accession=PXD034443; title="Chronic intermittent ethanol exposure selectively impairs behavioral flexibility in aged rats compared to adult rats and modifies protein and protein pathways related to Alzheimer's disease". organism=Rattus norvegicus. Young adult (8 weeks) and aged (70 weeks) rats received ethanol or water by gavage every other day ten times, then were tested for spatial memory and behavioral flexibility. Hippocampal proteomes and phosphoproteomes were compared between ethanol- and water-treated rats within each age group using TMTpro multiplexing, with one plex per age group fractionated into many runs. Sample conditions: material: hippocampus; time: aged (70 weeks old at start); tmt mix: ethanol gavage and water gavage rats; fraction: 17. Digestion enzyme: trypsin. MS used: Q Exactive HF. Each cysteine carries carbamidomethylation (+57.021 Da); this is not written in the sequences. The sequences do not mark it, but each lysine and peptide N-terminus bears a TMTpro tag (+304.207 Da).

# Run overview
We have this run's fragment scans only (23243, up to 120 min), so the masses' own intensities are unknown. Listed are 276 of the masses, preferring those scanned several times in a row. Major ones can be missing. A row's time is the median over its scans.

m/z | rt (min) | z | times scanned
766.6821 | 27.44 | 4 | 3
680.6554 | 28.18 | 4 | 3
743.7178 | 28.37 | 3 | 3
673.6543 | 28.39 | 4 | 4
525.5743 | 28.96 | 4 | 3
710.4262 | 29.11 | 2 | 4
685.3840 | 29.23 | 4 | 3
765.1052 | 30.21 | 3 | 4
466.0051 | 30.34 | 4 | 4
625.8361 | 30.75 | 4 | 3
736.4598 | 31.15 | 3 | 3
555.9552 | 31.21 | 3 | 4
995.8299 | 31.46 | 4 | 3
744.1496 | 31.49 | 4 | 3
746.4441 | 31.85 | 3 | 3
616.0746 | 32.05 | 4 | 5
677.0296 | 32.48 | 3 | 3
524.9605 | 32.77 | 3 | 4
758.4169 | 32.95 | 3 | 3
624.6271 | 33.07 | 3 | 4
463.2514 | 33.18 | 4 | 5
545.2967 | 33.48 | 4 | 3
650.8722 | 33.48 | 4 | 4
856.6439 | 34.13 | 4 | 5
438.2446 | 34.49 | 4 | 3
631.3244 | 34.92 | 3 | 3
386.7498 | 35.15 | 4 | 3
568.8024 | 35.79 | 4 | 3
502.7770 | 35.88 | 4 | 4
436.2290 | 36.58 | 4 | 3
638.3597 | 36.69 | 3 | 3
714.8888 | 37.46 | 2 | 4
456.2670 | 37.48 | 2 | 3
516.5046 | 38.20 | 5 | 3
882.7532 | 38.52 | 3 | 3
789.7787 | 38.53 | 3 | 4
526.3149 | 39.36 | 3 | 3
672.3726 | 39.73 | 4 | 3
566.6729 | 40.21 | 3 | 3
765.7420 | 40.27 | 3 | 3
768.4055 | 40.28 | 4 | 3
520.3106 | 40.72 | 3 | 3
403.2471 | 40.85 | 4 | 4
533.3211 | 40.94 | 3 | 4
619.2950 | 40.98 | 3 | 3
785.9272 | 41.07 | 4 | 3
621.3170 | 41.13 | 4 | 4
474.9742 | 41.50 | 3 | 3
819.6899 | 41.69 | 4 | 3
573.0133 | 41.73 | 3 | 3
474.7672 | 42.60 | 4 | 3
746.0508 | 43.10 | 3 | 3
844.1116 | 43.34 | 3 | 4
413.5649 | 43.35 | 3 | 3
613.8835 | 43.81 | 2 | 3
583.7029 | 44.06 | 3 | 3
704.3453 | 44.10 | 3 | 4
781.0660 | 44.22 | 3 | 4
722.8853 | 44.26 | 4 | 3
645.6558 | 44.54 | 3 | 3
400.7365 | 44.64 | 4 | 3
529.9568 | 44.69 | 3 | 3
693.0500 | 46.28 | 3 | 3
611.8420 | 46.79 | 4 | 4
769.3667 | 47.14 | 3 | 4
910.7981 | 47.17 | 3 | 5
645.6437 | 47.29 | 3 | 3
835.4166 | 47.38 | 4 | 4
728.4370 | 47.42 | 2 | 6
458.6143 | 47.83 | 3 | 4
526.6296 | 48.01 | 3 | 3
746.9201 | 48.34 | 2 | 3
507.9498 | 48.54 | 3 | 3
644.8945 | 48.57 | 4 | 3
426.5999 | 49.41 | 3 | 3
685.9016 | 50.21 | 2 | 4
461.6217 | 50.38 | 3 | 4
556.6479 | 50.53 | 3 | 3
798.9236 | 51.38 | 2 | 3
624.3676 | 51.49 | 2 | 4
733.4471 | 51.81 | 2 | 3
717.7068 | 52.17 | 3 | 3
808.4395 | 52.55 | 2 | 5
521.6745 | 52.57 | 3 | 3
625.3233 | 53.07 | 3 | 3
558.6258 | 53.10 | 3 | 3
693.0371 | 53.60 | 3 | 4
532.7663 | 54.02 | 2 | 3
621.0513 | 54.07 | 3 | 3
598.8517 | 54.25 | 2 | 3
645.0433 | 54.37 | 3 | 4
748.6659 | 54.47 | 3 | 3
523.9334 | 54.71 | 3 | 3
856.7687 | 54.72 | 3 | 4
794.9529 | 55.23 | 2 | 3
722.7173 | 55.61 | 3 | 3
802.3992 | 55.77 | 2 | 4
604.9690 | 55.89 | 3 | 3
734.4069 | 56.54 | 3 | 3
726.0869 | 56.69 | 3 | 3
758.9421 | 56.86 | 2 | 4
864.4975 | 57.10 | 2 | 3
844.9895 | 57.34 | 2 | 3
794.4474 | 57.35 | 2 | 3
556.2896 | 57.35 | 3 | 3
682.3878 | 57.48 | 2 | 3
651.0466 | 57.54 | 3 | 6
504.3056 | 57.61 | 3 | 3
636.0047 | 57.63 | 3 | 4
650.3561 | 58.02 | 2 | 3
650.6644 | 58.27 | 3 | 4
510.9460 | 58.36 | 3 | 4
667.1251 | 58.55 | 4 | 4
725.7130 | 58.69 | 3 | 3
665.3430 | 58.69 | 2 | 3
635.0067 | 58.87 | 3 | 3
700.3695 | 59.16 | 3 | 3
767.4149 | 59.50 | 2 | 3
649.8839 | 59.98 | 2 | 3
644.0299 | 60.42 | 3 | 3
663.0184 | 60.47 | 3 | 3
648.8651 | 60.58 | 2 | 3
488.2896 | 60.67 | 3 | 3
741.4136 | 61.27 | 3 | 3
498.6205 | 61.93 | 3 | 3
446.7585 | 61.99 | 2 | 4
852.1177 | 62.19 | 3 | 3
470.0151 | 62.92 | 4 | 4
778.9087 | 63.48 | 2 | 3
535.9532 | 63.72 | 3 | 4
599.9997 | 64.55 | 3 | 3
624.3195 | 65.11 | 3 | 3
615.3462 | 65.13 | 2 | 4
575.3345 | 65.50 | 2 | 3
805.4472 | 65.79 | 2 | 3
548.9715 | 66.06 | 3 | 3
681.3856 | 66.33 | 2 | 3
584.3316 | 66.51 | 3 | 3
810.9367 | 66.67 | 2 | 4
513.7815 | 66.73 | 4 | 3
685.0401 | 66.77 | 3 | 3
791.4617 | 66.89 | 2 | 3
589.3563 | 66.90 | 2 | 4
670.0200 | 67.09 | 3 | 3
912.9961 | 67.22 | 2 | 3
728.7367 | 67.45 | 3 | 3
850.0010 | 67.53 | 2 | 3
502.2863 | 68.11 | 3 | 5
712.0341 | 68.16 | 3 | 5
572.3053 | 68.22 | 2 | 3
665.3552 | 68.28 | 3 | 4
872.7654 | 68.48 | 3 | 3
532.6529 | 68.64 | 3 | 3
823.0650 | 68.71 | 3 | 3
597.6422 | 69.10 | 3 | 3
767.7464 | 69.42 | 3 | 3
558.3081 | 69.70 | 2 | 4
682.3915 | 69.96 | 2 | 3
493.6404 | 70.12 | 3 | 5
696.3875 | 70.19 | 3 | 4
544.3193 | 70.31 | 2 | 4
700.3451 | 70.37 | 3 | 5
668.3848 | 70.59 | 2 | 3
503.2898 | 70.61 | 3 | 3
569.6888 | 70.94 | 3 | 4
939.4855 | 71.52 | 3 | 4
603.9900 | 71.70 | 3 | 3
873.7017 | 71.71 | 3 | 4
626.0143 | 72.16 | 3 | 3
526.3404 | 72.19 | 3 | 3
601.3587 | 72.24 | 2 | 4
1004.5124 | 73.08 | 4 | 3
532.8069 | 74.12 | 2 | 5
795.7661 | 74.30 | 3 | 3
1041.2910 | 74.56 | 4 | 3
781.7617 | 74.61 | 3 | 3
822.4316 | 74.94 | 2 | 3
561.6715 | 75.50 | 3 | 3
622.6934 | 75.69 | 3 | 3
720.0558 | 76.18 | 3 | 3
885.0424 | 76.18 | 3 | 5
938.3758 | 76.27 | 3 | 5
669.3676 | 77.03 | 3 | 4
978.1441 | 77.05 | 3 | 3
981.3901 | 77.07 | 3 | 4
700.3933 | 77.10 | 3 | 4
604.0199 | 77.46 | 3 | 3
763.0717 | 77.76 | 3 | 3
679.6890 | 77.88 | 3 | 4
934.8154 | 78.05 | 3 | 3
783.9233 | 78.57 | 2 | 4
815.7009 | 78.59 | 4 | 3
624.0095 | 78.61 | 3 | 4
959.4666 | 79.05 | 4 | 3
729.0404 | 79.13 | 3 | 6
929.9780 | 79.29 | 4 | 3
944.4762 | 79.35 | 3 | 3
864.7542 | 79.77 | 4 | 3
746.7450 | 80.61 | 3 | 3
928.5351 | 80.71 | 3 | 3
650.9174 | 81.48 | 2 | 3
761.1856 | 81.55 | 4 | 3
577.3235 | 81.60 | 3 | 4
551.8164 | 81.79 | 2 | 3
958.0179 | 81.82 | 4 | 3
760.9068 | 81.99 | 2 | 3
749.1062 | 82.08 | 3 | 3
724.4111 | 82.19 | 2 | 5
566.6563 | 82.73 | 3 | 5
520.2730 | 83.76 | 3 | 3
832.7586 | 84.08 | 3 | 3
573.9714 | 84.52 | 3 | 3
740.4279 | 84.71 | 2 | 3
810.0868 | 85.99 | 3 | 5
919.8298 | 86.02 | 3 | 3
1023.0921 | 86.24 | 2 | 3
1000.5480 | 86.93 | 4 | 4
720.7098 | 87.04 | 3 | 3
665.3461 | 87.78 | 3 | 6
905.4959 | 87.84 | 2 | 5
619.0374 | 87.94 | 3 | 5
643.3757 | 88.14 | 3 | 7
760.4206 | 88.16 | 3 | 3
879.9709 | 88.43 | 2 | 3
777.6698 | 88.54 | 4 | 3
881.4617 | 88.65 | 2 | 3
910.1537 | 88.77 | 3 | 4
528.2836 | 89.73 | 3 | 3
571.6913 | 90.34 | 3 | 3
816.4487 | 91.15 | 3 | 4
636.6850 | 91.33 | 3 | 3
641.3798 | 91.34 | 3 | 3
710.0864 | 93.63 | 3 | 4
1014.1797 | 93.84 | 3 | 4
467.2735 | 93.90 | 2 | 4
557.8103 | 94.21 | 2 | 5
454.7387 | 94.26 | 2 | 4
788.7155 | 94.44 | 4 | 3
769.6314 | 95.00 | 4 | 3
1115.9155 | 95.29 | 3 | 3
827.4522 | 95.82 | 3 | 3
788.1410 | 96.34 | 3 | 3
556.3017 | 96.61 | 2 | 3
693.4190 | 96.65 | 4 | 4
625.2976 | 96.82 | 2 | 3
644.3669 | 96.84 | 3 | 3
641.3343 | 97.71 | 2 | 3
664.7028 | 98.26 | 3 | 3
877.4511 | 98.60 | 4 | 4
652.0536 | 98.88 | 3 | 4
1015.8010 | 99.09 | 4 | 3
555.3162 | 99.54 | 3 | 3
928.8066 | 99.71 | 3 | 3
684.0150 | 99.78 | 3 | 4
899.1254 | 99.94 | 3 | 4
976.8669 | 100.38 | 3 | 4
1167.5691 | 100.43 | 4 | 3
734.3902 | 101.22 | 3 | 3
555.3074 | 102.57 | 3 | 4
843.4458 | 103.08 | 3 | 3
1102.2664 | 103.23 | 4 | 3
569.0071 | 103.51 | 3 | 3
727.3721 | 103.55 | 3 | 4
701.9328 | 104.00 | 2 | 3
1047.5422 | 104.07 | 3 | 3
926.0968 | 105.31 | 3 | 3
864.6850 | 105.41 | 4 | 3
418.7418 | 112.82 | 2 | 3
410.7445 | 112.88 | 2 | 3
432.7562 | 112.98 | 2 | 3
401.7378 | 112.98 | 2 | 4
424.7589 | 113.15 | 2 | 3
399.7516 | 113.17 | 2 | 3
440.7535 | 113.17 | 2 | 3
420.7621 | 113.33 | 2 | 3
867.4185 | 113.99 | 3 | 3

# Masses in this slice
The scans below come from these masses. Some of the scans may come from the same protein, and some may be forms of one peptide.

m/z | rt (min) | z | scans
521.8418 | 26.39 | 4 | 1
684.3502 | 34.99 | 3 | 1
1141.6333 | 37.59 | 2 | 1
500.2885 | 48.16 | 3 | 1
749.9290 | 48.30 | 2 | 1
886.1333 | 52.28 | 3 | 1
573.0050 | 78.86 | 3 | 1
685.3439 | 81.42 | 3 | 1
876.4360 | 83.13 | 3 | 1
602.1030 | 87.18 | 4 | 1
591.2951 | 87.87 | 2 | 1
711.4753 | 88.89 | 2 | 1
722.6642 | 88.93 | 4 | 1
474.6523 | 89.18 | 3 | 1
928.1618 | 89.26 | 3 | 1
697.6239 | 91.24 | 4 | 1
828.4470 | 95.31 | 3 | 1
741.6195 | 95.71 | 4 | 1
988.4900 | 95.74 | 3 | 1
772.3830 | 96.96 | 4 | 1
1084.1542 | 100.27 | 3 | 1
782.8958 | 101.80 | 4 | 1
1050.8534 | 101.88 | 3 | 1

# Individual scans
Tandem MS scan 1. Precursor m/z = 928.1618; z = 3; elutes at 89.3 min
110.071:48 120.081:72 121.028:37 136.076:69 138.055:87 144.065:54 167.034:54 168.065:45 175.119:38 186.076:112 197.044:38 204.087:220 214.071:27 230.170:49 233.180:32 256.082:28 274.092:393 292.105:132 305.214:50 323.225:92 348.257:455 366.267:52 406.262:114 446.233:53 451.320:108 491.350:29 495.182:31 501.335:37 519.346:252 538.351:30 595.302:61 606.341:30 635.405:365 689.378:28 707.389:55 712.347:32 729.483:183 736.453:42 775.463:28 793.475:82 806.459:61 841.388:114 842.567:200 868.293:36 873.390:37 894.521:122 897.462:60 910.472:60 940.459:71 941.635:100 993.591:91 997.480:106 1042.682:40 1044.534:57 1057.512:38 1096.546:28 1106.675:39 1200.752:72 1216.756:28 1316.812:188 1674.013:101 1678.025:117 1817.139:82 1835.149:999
Annotation: 451.320 y1 +K | 538.351 y2 +S | 635.405 y3 +P | 736.453 y4 +T | 793.475 y5 +G | 894.521 y6 +T | 993.591 y7 +V | 1106.675 y8 +I | 1316.812 y10 +PL | 406.262 b1 +T | 519.346 b2 +I | 729.483 b4 +PL | 842.567 b5 +I | 941.635 b6 +V | 1042.682 b7 +T | 1200.752 b9 +GT | 775.463 y5-H2O | 501.335 b2-H2O | 491.350 a2 | 138.055 HexNAc fragment oxonium | 144.065 HexNAc fragment oxonium | 168.065 HexNAc-2H2O oxonium | 186.076 HexNAc-H2O oxonium | 204.087 HexNAc oxonium | 274.092 NeuAc-H2O oxonium | 292.105 NeuAc oxonium | 1835.149 Y0 | 305.214 intact tag
Likeliest peptide: TIPLIVTGTPSK, carrying O-linked sugar of composition HexNAc1Hex1NeuAc2 (+947.323 Da) at an undetermined site (high)
From: Polypeptide N-acetylgalactosaminyltransferase (Galnt16, F1LQN1)

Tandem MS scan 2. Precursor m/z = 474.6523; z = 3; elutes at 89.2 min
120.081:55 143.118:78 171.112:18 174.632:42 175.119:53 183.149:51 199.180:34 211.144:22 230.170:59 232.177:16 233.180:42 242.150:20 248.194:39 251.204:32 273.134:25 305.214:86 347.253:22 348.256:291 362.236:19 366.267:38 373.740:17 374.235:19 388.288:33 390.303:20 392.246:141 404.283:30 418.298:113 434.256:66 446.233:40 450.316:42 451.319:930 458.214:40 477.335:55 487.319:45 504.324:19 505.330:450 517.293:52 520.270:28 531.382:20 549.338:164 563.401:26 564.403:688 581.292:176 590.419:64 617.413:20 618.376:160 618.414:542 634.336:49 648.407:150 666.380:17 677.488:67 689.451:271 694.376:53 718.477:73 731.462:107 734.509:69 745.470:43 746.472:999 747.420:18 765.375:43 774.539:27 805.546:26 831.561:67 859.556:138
Annotation: 451.319 y1 +K | 564.403 y2 +L | 677.488 y3 +L | 774.539 y4 +P | 418.298 b1 +L | 549.338 b2 +M | 648.407 b3 +V | 390.303 a1 | 305.214 intact tag
Likeliest peptide: LMVPLLK (very high)
From: Importin 5 (Ipo5, A0ABK0LAL4)

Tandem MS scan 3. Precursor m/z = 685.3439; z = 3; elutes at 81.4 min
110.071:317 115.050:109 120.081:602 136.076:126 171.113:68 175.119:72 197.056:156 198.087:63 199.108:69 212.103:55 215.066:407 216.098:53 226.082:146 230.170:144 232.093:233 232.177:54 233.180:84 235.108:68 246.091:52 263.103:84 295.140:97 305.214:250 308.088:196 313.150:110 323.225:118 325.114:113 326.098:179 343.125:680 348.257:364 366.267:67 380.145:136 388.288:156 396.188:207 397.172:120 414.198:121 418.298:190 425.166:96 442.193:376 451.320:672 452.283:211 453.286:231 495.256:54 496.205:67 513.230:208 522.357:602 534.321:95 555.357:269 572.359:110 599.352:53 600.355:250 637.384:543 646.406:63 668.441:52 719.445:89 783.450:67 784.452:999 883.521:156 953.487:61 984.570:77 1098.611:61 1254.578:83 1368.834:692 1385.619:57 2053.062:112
Annotation: no ion series assigned
Likeliest peptide: none found

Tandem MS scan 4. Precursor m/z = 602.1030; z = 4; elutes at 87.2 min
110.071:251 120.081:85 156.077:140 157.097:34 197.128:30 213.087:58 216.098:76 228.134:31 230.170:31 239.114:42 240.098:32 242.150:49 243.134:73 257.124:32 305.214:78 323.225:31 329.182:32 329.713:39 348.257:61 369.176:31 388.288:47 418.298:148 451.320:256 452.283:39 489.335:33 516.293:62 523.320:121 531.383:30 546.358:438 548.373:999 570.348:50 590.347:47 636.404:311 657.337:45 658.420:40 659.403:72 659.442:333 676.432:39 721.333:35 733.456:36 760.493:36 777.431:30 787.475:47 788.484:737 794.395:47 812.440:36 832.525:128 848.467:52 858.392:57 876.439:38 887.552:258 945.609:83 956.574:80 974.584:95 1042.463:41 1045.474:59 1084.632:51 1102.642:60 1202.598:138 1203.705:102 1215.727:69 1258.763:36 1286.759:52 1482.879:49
Annotation: 451.320 y1 +K | 548.373 y2 +P | 676.432 y3 +Q | 418.298 b1 +L | 546.358 b2 +Q | 659.442 b3 +L | 788.484 b4 +E | 887.552 b5 +V | 974.584 b6 +S | 1102.642 b7 +Q | 1215.727 b8 +L | 658.420 y3-H2O | 659.403 y3-NH3 | 956.574 b6-H2O | 1084.632 b7-H2O | 760.493 a4 | 216.098 int. SQ | 242.150 int. QL | 243.134 int. LE | 257.124 int. QQ | 329.182 int. SQL | 305.214 intact tag
Likeliest peptide: LQLEVSQLEGSLQQPK (very high)
From: Nonsense-mediated mRNA decay factor (Smg5, E9PU03)

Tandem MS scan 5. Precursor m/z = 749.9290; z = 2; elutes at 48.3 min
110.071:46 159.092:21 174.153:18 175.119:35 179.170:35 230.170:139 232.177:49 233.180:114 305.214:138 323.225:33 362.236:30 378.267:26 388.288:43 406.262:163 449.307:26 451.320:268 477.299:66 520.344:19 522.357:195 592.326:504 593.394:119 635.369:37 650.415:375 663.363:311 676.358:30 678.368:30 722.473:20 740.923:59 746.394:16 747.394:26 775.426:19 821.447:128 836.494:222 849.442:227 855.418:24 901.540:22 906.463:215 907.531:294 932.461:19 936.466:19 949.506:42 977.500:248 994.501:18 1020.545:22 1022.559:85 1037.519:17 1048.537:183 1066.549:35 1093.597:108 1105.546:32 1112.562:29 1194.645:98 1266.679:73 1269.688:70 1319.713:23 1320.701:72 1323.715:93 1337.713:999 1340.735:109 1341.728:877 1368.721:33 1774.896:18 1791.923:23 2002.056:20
Annotation: 451.320 y1 +K | 522.357 y2 +A | 593.394 y3 +A | 650.415 y4 +G | 836.494 y5 +W | 907.531 y6 +A | 1022.559 y7 +D | 1093.597 y8 +A | 406.262 b1 +T | 477.299 b2 +A | 592.326 b3 +D | 663.363 b4 +A | 849.442 b5 +W | 906.463 b6 +G | 977.500 b7 +A | 1048.537 b8 +A | 378.267 a1 | 449.307 a2 | 635.369 a4 | 821.447 a5 | 949.506 a7 | 1020.545 a8 | 740.923 p-H2O²⁺ | 159.092 imm. W | 305.214 intact tag
Likeliest peptide: TADAWGAAK (very high)
From: Epsin 2 (Epn2, F1LQ45)

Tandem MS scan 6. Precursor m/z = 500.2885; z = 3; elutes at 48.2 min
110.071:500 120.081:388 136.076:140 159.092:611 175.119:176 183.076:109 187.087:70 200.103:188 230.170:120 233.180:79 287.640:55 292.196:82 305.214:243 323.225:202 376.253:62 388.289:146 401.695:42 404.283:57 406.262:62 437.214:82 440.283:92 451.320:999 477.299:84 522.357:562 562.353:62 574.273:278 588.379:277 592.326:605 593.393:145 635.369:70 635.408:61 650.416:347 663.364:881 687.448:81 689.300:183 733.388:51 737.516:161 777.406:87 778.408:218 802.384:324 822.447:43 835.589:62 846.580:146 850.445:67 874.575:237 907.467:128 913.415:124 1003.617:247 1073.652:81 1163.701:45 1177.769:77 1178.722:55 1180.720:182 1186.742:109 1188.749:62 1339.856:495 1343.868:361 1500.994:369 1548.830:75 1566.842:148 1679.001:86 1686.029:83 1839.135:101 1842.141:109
Same neutral mass as scan 5, at another charge and at about the same time. Recurring here: that scan's b1, b2, b3, b4, y1, y2, y3 and y4.
Annotation: 451.320 y1 +K | 522.357 y2 +A | 593.393 y3 +A | 650.416 y4 +G | 406.262 b1 +T | 477.299 b2 +A | 592.326 b3 +D | 663.364 b4 +A | 635.369 a4 | 200.103 int. GAA | 159.092 imm. W | 305.214 intact tag
Likeliest peptide: TADAWGAAK (very high)
From: Epsin 2 (Epn2, F1LQ45)

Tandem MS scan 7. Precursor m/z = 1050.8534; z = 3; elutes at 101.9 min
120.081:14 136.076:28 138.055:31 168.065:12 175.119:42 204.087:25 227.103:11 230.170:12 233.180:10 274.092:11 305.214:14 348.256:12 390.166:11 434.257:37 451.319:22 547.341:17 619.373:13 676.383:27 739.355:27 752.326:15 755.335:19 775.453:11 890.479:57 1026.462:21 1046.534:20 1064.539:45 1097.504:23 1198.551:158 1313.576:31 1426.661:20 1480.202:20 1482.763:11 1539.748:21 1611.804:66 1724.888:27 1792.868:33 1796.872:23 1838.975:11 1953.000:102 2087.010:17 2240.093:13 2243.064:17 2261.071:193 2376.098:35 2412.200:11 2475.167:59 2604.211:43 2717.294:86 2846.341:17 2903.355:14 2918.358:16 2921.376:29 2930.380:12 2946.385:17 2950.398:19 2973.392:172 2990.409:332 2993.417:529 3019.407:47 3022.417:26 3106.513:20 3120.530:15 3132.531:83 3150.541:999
Annotation: 175.119 y1 +R | 739.355 y6 | 1026.462 y9 +GTE | 1097.504 y10 +A | 1198.551 y11 +T | 1313.576 y12 +D | 1426.661 y13 +L | 1539.748 y14 +I | 2087.010 y19 | 2261.071 y21 +SS | 2376.098 y22 +D | 2475.167 y23 +V | 2604.211 y24 +E | 2717.294 y25 +I | 434.257 b1 +E | 547.341 b2 +I | 676.383 b3 +E | 775.453 b4 +V | 890.479 b5 +D | 1064.539 b7 +SS | 1611.804 b12 | 1724.888 b13 +I | 1953.000 b15 +LD | 2412.200 b20 | 2243.064 y21-H2O | 1046.534 b7-H2O | 3150.541 p | 120.081 imm. F | 305.214 intact tag
Likeliest peptide: EIEVDSSPSVLEILDTAGTEQFASMR with a sodium ion in place of a proton (+21.982 Da) (unlocalised) (high)
From: Ras-related protein Rap-2b (Rap2b, P61227)

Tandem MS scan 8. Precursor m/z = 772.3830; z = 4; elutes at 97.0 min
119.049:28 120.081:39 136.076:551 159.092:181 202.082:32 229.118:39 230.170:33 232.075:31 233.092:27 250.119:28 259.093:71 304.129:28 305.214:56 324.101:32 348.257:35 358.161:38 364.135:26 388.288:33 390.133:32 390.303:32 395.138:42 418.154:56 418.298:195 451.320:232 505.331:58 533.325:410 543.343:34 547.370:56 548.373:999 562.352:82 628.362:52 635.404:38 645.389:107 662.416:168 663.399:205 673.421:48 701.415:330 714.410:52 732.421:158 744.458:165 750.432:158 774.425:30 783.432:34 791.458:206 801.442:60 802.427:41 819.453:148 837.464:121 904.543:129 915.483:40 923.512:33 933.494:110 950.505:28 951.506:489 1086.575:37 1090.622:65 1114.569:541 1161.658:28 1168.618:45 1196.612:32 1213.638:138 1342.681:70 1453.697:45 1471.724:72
Annotation: 451.320 y1 +K | 548.373 y2 +P | 662.416 y3 +N | 791.458 y4 +E | 904.543 y5 +L | 1090.622 y6 +W | 1161.658 y7 +A | 418.298 b1 +L | 505.331 b2 +S | 562.352 b3 +G | 663.399 b4 +T | 750.432 b5 +S | 837.464 b6 +S | 951.506 b7 +N | 1114.569 b8 +Y | 1213.638 b9 +V | 1342.681 b10 +E | 1471.724 b11 +E | 774.425 y4-NH3 | 645.389 b4-H2O | 732.421 b5-H2O | 819.453 b6-H2O | 933.494 b7-H2O | 1196.612 b9-NH3 | 390.303 a1 | 635.404 a4 | 923.512 a7 | 1086.575 a8 | 202.082 int. SN | 229.118 int. VE | 232.075 int. CA | 259.093 int. EE | 324.101 int. YC | 358.161 int. VEE | 390.133 int. EEM | 395.138 int. YCA | 418.154 int. CAW | 136.076 imm. Y | 159.092 imm. W | 305.214 intact tag
Likeliest peptide: LSGTSSNYVEEMYCAWLENPK (very high)
From: 2-oxoglutarate dehydrogenase complex component E1 (Ogdh, Q5XI78)

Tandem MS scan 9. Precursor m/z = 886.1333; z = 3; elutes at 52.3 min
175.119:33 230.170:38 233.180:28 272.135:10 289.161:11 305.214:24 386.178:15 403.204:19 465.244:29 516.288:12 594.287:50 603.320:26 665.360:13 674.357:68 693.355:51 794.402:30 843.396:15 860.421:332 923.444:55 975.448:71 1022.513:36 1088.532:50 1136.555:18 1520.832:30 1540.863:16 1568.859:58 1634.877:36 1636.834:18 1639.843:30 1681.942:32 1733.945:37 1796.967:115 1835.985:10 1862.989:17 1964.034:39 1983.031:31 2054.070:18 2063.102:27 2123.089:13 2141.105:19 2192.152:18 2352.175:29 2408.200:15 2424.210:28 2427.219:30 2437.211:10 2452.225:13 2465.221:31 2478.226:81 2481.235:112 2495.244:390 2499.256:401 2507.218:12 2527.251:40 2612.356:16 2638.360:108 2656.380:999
Annotation: 175.119 y1 +R | 289.161 y2 +N | 403.204 y3 +N | 516.288 y4 +I | 603.320 y5 +S | 674.357 y6 +A | 860.421 y8 +GE | 975.448 y9 +D | 1088.532 y10 +L | 1520.832 y11 +K | 1634.877 y12 +N | 1733.945 y13 +V | 1862.989 y14 +E | 1964.034 y15 +T | 2063.102 y16 +V | 2192.152 y17 +E | 465.244 b1 +C | 594.287 b2 +E | 693.355 b3 +V | 794.402 b4 +T | 923.444 b5 +E | 1022.513 b6 +V | 1136.555 b7 +N | 1568.859 b8 +K | 1681.942 b9 +L | 1796.967 b10 +D | 1983.031 b12 +GE | 2054.070 b13 +A | 2141.105 b14 +S | 272.135 y2-NH3 | 386.178 y3-NH3 | 843.396 y8-NH3 | 1835.985 b11-H2O | 2123.089 b14-H2O | 665.360 a3 | 1540.863 a8 | 2656.380 p | 305.214 intact tag
Likeliest peptide: CEVTEVNKLDGEASINNR (very high)
From: Activator of 90 kDa heat shock protein ATPase homolog 1 (Ahsa1, M0R811)

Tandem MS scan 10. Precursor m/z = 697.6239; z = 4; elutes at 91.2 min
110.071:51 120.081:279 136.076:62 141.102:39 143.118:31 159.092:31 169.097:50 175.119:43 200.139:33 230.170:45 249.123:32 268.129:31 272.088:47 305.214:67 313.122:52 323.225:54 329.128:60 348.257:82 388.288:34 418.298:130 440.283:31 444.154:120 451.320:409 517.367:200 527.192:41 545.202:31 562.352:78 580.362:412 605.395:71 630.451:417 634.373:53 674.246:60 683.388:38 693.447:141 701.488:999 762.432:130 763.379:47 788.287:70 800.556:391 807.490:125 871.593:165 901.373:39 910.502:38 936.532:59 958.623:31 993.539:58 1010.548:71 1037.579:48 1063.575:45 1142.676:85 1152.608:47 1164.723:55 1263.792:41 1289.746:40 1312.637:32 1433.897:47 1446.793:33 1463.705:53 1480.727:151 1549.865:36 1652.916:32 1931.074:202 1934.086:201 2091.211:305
Annotation: 451.320 y1 +K | 580.362 y2 +E | 693.447 y3 +L | 807.490 y4 +N | 936.532 y5 +E | 1037.579 y6 +T | 1152.608 y7 +D | 1312.637 y8 +C | 1480.727 y10 +PA | 418.298 b1 +L | 517.367 b2 +V | 630.451 b3 +L | 701.488 b4 +A | 800.556 b5 +V | 871.593 b6 +A | 958.623 b7 +S | 562.352 y2-H2O | 1463.705 y10-NH3 | 1142.676 b9-H2O | 1289.746 b10-H2O | 141.102 int. PA-CO | 169.097 int. PA | 329.128 int. PAC | 444.154 int. PACD | 545.202 int. PACDT | 674.246 int. PACDTE | 120.081 imm. F | 305.214 intact tag
Likeliest peptide: LVLAVASDSFPACDTENLEK (very high)
From: Zinc finger, DBF-type containing 2 (Zdbf2, D4A582)

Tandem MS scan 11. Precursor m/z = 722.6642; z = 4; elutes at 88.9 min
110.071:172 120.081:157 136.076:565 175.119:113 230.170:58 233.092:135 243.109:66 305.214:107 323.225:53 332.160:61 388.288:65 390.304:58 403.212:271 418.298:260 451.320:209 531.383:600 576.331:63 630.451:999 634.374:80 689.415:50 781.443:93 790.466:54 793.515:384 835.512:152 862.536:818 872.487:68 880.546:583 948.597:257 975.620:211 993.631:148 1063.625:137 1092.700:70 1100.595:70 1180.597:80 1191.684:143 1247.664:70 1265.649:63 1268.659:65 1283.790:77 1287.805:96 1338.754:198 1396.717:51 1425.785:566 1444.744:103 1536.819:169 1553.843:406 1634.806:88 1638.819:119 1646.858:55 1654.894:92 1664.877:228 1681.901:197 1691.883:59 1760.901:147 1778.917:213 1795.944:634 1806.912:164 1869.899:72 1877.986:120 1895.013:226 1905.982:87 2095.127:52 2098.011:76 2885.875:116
Annotation: 175.119 y1 +R | 403.212 y3 +PM | 835.512 y4 +K | 948.597 y5 +I | 1063.625 y6 +D | 1191.684 y7 +Q | 1338.754 y8 +F | 1425.785 y9 +S | 1553.843 y10 +Q | 1681.901 y11 +Q | 1795.944 y12 +N | 1895.013 y13 +V | 2095.127 y15 +SL | 418.298 b1 +I | 531.383 b2 +L | 630.451 b3 +V | 793.515 b4 +Y | 880.546 b5 +S | 993.631 b6 +L | 1092.700 b7 +V | 1536.819 y10-NH3 | 1664.877 y11-NH3 | 1778.917 y12-NH3 | 1877.986 y13-NH3 | 862.536 b5-H2O | 975.620 b6-H2O | 390.304 a1 | 243.109 int. NQ | 120.081 imm. F | 136.076 imm. Y | 305.214 intact tag
Likeliest peptide: ILVYSLVNQQSFQDIKPMR (very high)
From: Ras-related protein Rap-2b (Rap2b, P61227)

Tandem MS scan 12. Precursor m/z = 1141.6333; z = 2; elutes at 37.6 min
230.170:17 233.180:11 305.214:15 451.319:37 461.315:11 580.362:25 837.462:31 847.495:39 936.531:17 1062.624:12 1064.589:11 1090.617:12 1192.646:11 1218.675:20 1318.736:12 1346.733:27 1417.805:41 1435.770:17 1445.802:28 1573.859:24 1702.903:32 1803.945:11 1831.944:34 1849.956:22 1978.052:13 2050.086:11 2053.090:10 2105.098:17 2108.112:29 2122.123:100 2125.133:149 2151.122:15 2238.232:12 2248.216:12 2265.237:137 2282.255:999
Annotation: 451.319 y1 +K | 580.362 y2 +E | 837.462 y4 +QE | 936.531 y5 +V | 1064.589 y6 +Q | 1192.646 y7 +Q | 1435.770 y10 +GSV | 461.315 b1 +R | 847.495 b5 | 1090.617 b8 +GSV | 1218.675 b9 +Q | 1346.733 b10 +Q | 1445.802 b11 +V | 1573.859 b12 +Q | 1702.903 b13 +E | 1831.944 b14 +E | 1803.945 y14-H2O | 1062.624 a8 | 1318.736 a10 | 1417.805 a11 | 2282.255 p | 305.214 intact tag
Likeliest peptide: RGTVEGSVQQVQEEK (very high)
From: PHD finger protein 24 (Phf24, A0A8I6GMB9)

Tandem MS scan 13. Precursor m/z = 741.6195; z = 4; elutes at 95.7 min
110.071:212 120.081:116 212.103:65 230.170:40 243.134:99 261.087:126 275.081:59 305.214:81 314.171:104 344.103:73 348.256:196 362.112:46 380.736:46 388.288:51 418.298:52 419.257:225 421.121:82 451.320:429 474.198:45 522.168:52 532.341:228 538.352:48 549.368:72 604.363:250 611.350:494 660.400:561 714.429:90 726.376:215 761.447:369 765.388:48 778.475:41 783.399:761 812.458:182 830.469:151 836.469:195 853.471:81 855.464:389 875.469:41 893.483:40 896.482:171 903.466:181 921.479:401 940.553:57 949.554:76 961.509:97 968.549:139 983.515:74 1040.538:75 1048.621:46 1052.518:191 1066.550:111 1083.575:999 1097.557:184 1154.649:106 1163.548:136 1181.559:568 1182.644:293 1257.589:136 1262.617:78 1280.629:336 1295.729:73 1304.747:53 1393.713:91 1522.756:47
Annotation: 451.320 y1 +K | 611.350 y2 +C | 726.376 y3 +D | 783.399 y4 +G | 896.482 y5 +L | 983.515 y6 +S | 1040.538 y7 +G | 1097.557 y8 +G | 1257.589 y9 +C | 419.257 b1 +N | 532.341 b2 +L | 660.400 b3 +Q | 761.447 b4 +T | 921.479 b5 +C | 1052.518 b6 +M | 1181.559 b7 +E | 1280.629 b8 +V | 1393.713 b9 +L | 1522.756 b10 +E | 765.388 y4-H2O | 903.466 b5-H2O | 1163.548 b7-H2O | 1262.617 b8-H2O | 893.483 a5 | 243.134 int. LE | 275.081 int. CGG | 314.171 int. LEA | 362.112 int. CGGS | 421.121 int. CME | 474.198 int. EALC | 522.168 int. TCME | 305.214 intact tag
Likeliest peptide: NLQTCMEVLEALCGGSLGDCK (very high)
From: N(alpha)-acetyltransferase 15, NatA auxiliary subunit (Naa15, D3ZD89)

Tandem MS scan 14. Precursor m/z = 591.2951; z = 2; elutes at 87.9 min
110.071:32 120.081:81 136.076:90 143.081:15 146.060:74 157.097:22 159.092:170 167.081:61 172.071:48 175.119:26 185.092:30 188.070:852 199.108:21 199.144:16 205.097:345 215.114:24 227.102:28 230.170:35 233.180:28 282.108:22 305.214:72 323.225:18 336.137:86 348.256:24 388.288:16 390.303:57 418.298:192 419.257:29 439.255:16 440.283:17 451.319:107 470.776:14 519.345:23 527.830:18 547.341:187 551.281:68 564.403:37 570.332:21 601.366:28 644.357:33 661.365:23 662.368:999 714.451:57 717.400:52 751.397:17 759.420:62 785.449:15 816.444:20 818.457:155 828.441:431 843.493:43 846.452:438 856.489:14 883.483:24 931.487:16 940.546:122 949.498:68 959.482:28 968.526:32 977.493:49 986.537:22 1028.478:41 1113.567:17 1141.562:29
Annotation: 205.097 y1 +W | 336.137 y2 +M | 418.298 b1 +L | 547.341 b2 +E | 662.368 b3 +D | 759.420 b4 +P | 846.452 b5 +S | 977.493 b6 +M | 644.357 b3-H2O | 828.441 b5-H2O | 959.482 b6-H2O | 390.303 a1 | 519.345 a2 | 818.457 a5 | 949.498 a6 | 157.097 int. PS-CO | 167.081 int. PS-H2O | 185.092 int. PS | 159.092 imm. W | 305.214 intact tag
Likeliest peptide: LEDPSMW (very high)
From: Pro-neuropeptide Y (Npy, P07808)

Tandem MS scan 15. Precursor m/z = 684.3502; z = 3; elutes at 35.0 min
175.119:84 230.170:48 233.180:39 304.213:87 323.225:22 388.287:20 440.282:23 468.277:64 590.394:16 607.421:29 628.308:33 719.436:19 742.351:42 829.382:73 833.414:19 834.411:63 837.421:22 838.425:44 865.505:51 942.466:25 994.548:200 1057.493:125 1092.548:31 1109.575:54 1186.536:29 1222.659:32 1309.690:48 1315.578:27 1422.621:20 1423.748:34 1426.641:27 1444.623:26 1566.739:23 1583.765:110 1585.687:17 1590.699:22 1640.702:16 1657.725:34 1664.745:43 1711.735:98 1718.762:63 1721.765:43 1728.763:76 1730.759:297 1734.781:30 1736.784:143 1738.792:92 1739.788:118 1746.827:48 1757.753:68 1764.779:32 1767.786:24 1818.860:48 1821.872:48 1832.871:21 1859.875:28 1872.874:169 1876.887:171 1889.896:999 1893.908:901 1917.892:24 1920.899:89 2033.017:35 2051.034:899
Annotation: 175.119 y1 +R | 607.421 y2 +K | 304.213 y2²⁺ | 865.505 y4 +EE | 994.548 y5 +E | 1109.575 y6 +D | 1222.659 y7 +L | 1309.690 y8 +S | 1583.765 y10 +CN | 468.277 b1 +Y | 628.308 b2 +C | 742.351 b3 +N | 829.382 b4 +S | 942.466 b5 +L | 1057.493 b6 +D | 1186.536 b7 +E | 1315.578 b8 +E | 1444.623 b9 +E | 590.394 y2-NH3 | 719.436 y3-NH3 | 1092.548 y6-NH3 | 1566.739 y10-NH3 | 440.282 a1 | 2051.034 p
Likeliest peptide: YCNSLDEEEKR (very high)
From: Prickle planar cell polarity protein 2 (Prickle2, A0ABK0LLG8)

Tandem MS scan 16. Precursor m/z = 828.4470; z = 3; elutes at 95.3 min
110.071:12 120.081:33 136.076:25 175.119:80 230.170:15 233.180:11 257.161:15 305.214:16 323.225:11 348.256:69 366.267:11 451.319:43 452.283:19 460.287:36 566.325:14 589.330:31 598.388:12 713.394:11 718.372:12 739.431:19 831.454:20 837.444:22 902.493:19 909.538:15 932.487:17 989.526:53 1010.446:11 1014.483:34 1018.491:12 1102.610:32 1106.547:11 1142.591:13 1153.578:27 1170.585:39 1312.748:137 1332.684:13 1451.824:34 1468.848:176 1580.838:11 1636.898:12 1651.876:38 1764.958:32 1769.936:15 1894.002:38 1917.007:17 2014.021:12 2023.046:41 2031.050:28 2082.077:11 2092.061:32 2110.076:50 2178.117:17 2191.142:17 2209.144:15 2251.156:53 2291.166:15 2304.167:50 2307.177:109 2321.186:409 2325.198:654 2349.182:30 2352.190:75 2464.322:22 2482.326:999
Annotation: 175.119 y1 +R | 460.287 y4 +SVV | 589.330 y5 +E | 718.372 y6 +E | 831.454 y7 +L | 902.493 y8 +A | 989.526 y9 +S | 1102.610 y10 +L | 1312.748 y12 +PL | 1468.848 y13 +R | 1769.936 y16 +DAD | 1917.007 y17 +F | 2031.050 y18 +N | 452.283 b1 +F | 566.325 b2 +N | 713.394 b3 +F | 1014.483 b6 +DAD | 1170.585 b7 +R | 1580.838 b11 | 1651.876 b12 +A | 1764.958 b13 +L | 1894.002 b14 +E | 2023.046 b15 +E | 2110.076 b16 +S | 2209.144 b17 +V | 257.161 y2-NH3 | 1451.824 y13-NH3 | 1636.898 y15-H2O | 2014.021 y18-NH3 | 2092.061 b16-H2O | 2191.142 b17-H2O | 1142.591 a7 | 2082.077 a16 | 2482.326 p | 120.081 imm. F | 305.214 intact tag
Likeliest peptide: FNFDADRPLLSALEESVVR picked at isotope +1 (very high)
From: Nonsense-mediated mRNA decay factor (Smg5, E9PU03)

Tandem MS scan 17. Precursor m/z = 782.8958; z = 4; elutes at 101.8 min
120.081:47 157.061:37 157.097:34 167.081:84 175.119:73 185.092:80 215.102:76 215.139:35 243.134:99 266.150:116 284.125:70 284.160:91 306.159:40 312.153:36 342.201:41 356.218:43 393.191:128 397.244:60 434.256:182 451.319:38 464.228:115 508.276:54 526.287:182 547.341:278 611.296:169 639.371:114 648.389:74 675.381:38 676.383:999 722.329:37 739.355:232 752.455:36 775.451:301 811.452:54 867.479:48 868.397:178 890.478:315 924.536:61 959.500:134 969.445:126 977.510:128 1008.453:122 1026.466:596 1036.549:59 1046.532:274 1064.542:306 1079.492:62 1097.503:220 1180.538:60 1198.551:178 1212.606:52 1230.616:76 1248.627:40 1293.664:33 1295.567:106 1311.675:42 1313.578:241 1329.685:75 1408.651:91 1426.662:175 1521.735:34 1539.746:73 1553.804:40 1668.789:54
Compared with scan 7, the neutral mass is about 21.98 Da lighter. Shared peaks include that scan's y1, y6, y9, y10, y11, y12, y13 and y14.
Annotation: 175.119 y1 +R | 306.159 y2 +M | 393.191 y3 +S | 464.228 y4 +A | 611.296 y5 +F | 739.355 y6 +Q | 868.397 y7 +E | 969.445 y8 +T | 1026.466 y9 +G | 1097.503 y10 +A | 1198.551 y11 +T | 1313.578 y12 +D | 1426.662 y13 +L | 1539.746 y14 +I | 1668.789 y15 +E | 434.256 b1 +E | 547.341 b2 +I | 676.383 b3 +E | 775.451 b4 +V | 890.478 b5 +D | 977.510 b6 +S | 1064.542 b7 +S | 1248.627 b9 +PS | 722.329 y6-NH3 | 1008.453 y9-H2O | 1079.492 y10-H2O | 1180.538 y11-H2O | 1295.567 y12-H2O | 1408.651 y13-H2O | 1521.735 y14-H2O | 959.500 b6-H2O | 1046.532 b7-H2O | 1230.616 b9-H2O | 1329.685 b10-H2O | 648.389 a3 | 1036.549 a7 | 157.097 int. SP-CO | 167.081 int. SP-H2O | 185.092 int. SP | 215.102 int. VD | 215.139 int. IE-CO | 243.134 int. IE | 266.150 int. PSV-H2O | 284.160 int. PSV | 342.201 int. IEV | 356.218 int. LEI | 397.244 int. PSVL | 526.287 int. PSVLE | 639.371 int. PSVLEI | 120.081 imm. F
Likeliest peptide: EIEVDSSPSVLEILDTAGTEQFASMR (very high)
From: Ras-related protein Rap-2b (Rap2b, P61227)

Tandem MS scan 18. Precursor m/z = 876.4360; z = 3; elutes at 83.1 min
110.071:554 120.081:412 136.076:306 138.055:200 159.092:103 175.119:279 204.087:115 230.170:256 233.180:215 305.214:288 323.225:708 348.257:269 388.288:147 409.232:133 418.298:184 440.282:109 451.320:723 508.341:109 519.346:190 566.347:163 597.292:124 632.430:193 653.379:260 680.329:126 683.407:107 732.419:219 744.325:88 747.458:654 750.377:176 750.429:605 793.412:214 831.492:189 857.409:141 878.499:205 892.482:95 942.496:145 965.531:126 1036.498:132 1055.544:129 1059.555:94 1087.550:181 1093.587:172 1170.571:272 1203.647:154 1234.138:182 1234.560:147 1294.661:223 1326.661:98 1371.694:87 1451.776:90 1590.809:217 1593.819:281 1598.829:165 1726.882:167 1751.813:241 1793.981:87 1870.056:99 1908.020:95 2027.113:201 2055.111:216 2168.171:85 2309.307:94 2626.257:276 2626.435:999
Annotation: 175.119 y1 +R | 409.232 y3 +PH | 597.292 y5 +GM | 744.325 y6 +M[+15.9949] | 857.409 y7 +I | 1234.560 y10 +DYV | 519.346 b2 +TI | 632.430 b3 +I | 747.458 b4 +D | 878.499 b5 +M | 965.531 b6 +S | 1294.661 b10 | 680.329 y6-CH4SO | 793.412 y7-CH4SO | 892.482 y8-CH4SO | 1055.544 y9-CH4SO | 1170.571 y10-CH4SO | 1326.661 y12-CH4SO | 110.071 imm. H | 136.076 imm. Y | 305.214 intact tag
Likeliest peptide: TIIDMSSANGVDYVIM[+15.9949]GMPHR (high)
From: 2-oxoglutarate dehydrogenase complex component E1 (Ogdh, Q5XI78)

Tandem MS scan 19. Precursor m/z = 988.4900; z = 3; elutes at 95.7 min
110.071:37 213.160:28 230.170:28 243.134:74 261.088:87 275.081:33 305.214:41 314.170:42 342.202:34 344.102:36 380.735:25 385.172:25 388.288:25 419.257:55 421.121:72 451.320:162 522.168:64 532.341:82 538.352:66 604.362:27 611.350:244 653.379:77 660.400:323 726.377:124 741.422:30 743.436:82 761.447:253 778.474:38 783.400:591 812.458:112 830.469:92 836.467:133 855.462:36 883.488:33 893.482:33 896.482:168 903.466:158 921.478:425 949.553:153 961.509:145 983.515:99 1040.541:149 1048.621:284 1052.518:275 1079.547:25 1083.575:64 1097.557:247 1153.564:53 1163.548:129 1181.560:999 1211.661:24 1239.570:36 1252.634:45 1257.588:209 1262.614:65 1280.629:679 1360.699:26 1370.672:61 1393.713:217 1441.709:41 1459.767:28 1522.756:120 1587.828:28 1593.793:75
The same neutral mass as scan 13, in a different charge state and at about the same time. The peaks in common include that scan's y2, y3, y4, y5, y6, y7, y8 and y9.
Annotation: 451.320 y1 +K | 611.350 y2 +C | 726.377 y3 +D | 783.400 y4 +G | 896.482 y5 +L | 983.515 y6 +S | 1040.541 y7 +G | 1097.557 y8 +G | 1257.588 y9 +C | 1370.672 y10 +L | 1441.709 y11 +A | 419.257 b1 +N | 532.341 b2 +L | 660.400 b3 +Q | 761.447 b4 +T | 921.478 b5 +C | 1052.518 b6 +M | 1181.560 b7 +E | 1280.629 b8 +V | 1393.713 b9 +L | 1522.756 b10 +E | 1593.793 b11 +A | 1079.547 y8-H2O | 1239.570 y9-H2O | 743.436 b4-H2O | 903.466 b5-H2O | 1163.548 b7-H2O | 1262.614 b8-H2O | 893.482 a5 | 1153.564 a7 | 1252.634 a8 | 213.160 int. VL | 243.134 int. LE | 261.088 int. ME | 275.081 int. CGG | 314.170 int. LEA | 342.202 int. EVL | 421.121 int. CME | 522.168 int. TCME | 305.214 intact tag
Likeliest peptide: NLQTCMEVLEALCGGSLGDCK (very high)
From: N(alpha)-acetyltransferase 15, NatA auxiliary subunit (Naa15, D3ZD89)

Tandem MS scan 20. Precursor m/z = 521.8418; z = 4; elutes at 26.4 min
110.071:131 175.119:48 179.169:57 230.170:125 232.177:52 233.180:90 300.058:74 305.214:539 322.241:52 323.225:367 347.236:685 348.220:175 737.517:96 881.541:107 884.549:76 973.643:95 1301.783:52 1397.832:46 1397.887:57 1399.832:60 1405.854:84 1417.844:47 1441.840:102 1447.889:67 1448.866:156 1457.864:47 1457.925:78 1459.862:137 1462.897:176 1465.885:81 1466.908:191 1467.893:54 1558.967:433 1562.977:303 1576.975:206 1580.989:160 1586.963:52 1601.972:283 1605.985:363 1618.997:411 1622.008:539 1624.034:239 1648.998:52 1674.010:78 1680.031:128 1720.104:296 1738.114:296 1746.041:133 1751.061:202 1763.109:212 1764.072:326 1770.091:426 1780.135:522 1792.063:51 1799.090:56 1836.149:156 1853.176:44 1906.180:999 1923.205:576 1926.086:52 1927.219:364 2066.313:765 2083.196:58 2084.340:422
Annotation: no ion series assigned
Likeliest peptide: no confident match

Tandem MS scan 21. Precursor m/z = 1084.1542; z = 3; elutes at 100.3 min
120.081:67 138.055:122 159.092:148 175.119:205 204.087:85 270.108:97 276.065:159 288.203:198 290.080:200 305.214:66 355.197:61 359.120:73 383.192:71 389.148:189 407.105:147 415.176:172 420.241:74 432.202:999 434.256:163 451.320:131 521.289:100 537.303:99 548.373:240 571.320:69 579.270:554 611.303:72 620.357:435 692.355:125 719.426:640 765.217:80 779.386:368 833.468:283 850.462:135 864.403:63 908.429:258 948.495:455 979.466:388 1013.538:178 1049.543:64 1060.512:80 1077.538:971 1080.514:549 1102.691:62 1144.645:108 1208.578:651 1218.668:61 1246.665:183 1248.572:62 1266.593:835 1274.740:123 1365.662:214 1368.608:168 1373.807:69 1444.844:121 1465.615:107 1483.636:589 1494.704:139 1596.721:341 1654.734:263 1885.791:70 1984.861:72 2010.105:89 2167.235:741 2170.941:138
Annotation: 175.119 y1 +R | 432.202 y3 +PC | 579.270 y4 +F | 692.355 y5 +L | 779.386 y6 +S | 908.429 y7 +E | 979.466 y8 +A | 1080.514 y9 +T | 1266.593 y10 +W | 1365.662 y11 +V | 1494.704 y12 +E | 1654.734 y13 +C | 434.256 b1 +E | 521.289 b2 +S | 620.357 b3 +V | 719.426 b4 +V | 833.468 b5 +N | 948.495 b6 +D | 1077.538 b7 +E | 1208.578 b8 +M | 1368.608 b9 +C | 1483.636 b10 +D | 1596.721 b11 +I | 1885.791 b13 +CE | 1984.861 b14 +V | 2170.941 b15 +W | 415.176 y3-NH3 | 1248.572 y10-H2O | 1060.512 b7-NH3 | 1465.615 b10-H2O | 1049.543 a7 | 276.065 int. CD | 290.080 int. CE | 359.120 int. NDE | 389.148 int. CDI | 407.105 int. MCD | 120.081 imm. F | 159.092 imm. W | 305.214 intact tag
Likeliest peptide: ESVVNDEMCDICEVWTAESLFPCR (very high)
From: PHD finger protein 24 (Phf24, A0A8I6GMB9)

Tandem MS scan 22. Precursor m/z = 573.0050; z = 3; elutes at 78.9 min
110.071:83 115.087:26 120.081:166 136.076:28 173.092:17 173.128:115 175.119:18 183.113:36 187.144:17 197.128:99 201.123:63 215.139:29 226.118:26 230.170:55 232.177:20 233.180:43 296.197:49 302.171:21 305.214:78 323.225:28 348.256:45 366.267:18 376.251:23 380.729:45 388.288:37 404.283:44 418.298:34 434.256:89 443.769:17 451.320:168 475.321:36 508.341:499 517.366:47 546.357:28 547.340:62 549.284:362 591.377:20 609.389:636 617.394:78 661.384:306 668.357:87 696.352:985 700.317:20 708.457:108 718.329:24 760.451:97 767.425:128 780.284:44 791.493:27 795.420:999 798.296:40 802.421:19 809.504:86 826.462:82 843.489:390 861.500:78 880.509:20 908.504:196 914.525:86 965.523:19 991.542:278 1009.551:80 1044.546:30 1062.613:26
Annotation: 451.320 y1 +K | 508.341 y2 +G | 609.389 y3 +T | 708.457 y4 +V | 809.504 y5 +T | 434.256 b1 +E | 549.284 b2 +D | 696.352 b3 +F | 795.420 b4 +V | 908.504 b5 +L | 1009.551 b6 +T | 591.377 y3-H2O | 791.493 y5-H2O | 991.542 b6-H2O | 668.357 a3 | 767.425 a4 | 880.509 a5 | 173.128 int. TV-CO | 183.113 int. TV-H2O | 187.144 int. LT-CO | 197.128 int. LT-H2O | 201.123 int. TV | 215.139 int. LT | 302.171 int. TVT | 120.081 imm. F | 305.214 intact tag
Likeliest peptide: EDFVLTVTGK (very high)
From: Nuclear factor 1 (rCG_53509, A6JRK0)

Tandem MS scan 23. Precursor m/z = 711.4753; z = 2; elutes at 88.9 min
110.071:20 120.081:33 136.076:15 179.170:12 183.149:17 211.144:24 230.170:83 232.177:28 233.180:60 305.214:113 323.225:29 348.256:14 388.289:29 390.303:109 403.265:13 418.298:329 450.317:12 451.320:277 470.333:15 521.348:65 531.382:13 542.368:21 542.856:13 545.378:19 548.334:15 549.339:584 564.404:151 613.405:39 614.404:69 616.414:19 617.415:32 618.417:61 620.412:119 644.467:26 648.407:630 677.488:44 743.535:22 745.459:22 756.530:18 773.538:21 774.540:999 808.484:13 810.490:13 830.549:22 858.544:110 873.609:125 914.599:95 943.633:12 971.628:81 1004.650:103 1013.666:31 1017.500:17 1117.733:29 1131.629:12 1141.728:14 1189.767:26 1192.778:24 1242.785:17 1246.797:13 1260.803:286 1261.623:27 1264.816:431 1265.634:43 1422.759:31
Same neutral mass as scan 2, in a different charge state and at about the same time. Shared peaks include that scan's b1, b2, b3, y1, y2, y3 and y4.
Annotation: 451.320 y1 +K | 564.404 y2 +L | 677.488 y3 +L | 774.540 y4 +P | 873.609 y5 +V | 1004.650 y6 +M | 418.298 b1 +L | 549.339 b2 +M | 648.407 b3 +V | 745.459 b4 +P | 858.544 b5 +L | 971.628 b6 +L | 756.530 y4-H2O | 390.303 a1 | 521.348 a2 | 620.412 a3 | 830.549 a5 | 943.633 a6 | 183.149 int. PL-CO | 211.144 int. PL | 305.214 intact tag
Likeliest peptide: LMVPLLK (very high)
From: Importin 5 (Ipo5, A0ABK0LAL4)

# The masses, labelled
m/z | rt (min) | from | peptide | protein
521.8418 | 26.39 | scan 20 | not assigned | -
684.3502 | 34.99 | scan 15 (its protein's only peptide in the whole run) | YCNSLDEEEKR | Prickle2 (rests on one peptide)
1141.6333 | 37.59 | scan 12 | RGTVEGSVQQVQEEK | Phf24
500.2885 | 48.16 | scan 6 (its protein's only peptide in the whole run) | TADAWGAAK | Epn2 (rests on one peptide)
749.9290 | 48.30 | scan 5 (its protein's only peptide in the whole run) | TADAWGAAK | Epn2 (rests on one peptide)
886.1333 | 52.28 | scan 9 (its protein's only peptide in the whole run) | CEVTEVNKLDGEASINNR | Ahsa1 (rests on one peptide)
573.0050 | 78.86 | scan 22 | EDFVLTVTGK | Nuclear factor 1 (A6JRK0)
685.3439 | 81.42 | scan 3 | not assigned | -
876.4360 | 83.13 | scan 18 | TIIDMSSANGVDYVIM[+15.9949]GMPHR | Ogdh
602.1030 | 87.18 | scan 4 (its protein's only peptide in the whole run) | LQLEVSQLEGSLQQPK | Smg5 (rests on one peptide)
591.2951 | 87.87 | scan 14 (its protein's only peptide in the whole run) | LEDPSMW | Npy (rests on one peptide)
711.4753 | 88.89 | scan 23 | LMVPLLK | Ipo5
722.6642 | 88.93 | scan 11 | ILVYSLVNQQSFQDIKPMR | Rap2b
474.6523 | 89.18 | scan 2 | LMVPLLK | Ipo5
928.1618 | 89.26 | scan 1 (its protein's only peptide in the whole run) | TIPLIVTGTPSK with O-linked sugar of composition HexNAc1Hex1NeuAc2 (+947.323 Da); the site is not settled | Galnt16 (rests on one peptide)
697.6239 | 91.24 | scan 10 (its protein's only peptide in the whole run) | LVLAVASDSFPACDTENLEK | Zdbf2 (rests on one peptide)
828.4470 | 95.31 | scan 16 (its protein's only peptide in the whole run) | FNFDADRPLLSALEESVVR picked at isotope +1 | Smg5 (rests on one peptide)
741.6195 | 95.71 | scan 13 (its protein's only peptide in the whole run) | NLQTCMEVLEALCGGSLGDCK | Naa15 (rests on one peptide)
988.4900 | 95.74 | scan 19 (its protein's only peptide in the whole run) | NLQTCMEVLEALCGGSLGDCK | Naa15 (rests on one peptide)
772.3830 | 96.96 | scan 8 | LSGTSSNYVEEMYCAWLENPK | Ogdh
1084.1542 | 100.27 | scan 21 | ESVVNDEMCDICEVWTAESLFPCR | Phf24
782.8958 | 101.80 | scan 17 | EIEVDSSPSVLEILDTAGTEQFASMR | Rap2b
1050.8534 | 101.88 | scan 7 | EIEVDSSPSVLEILDTAGTEQFASMR, carrying a sodium ion in place of a proton (+21.982 Da) at an undetermined site | Rap2b

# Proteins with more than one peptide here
- Scans 4 and 16: 2 peptides of Nonsense-mediated mRNA decay factor (Smg5, E9PU03). These scans cover residues 748-766 and 834-849 of its 1010 residues.
- Scans 7, 11 and 17: 2 peptides of Ras-related protein Rap-2b (Rap2b, P61227). These scans cover residues 43-68 and 79-97 of its 183 residues.
- Scans 8 and 18: 2 peptides of 2-oxoglutarate dehydrogenase complex component E1 (Ogdh, Q5XI78). These scans cover residues 50-70 and 292-312 of its 1023 residues.
- Scans 12 and 21: 2 peptides of PHD finger protein 24 (Phf24, A0A8I6GMB9). These scans cover residues 45-59 and 125-148 of its 400 residues.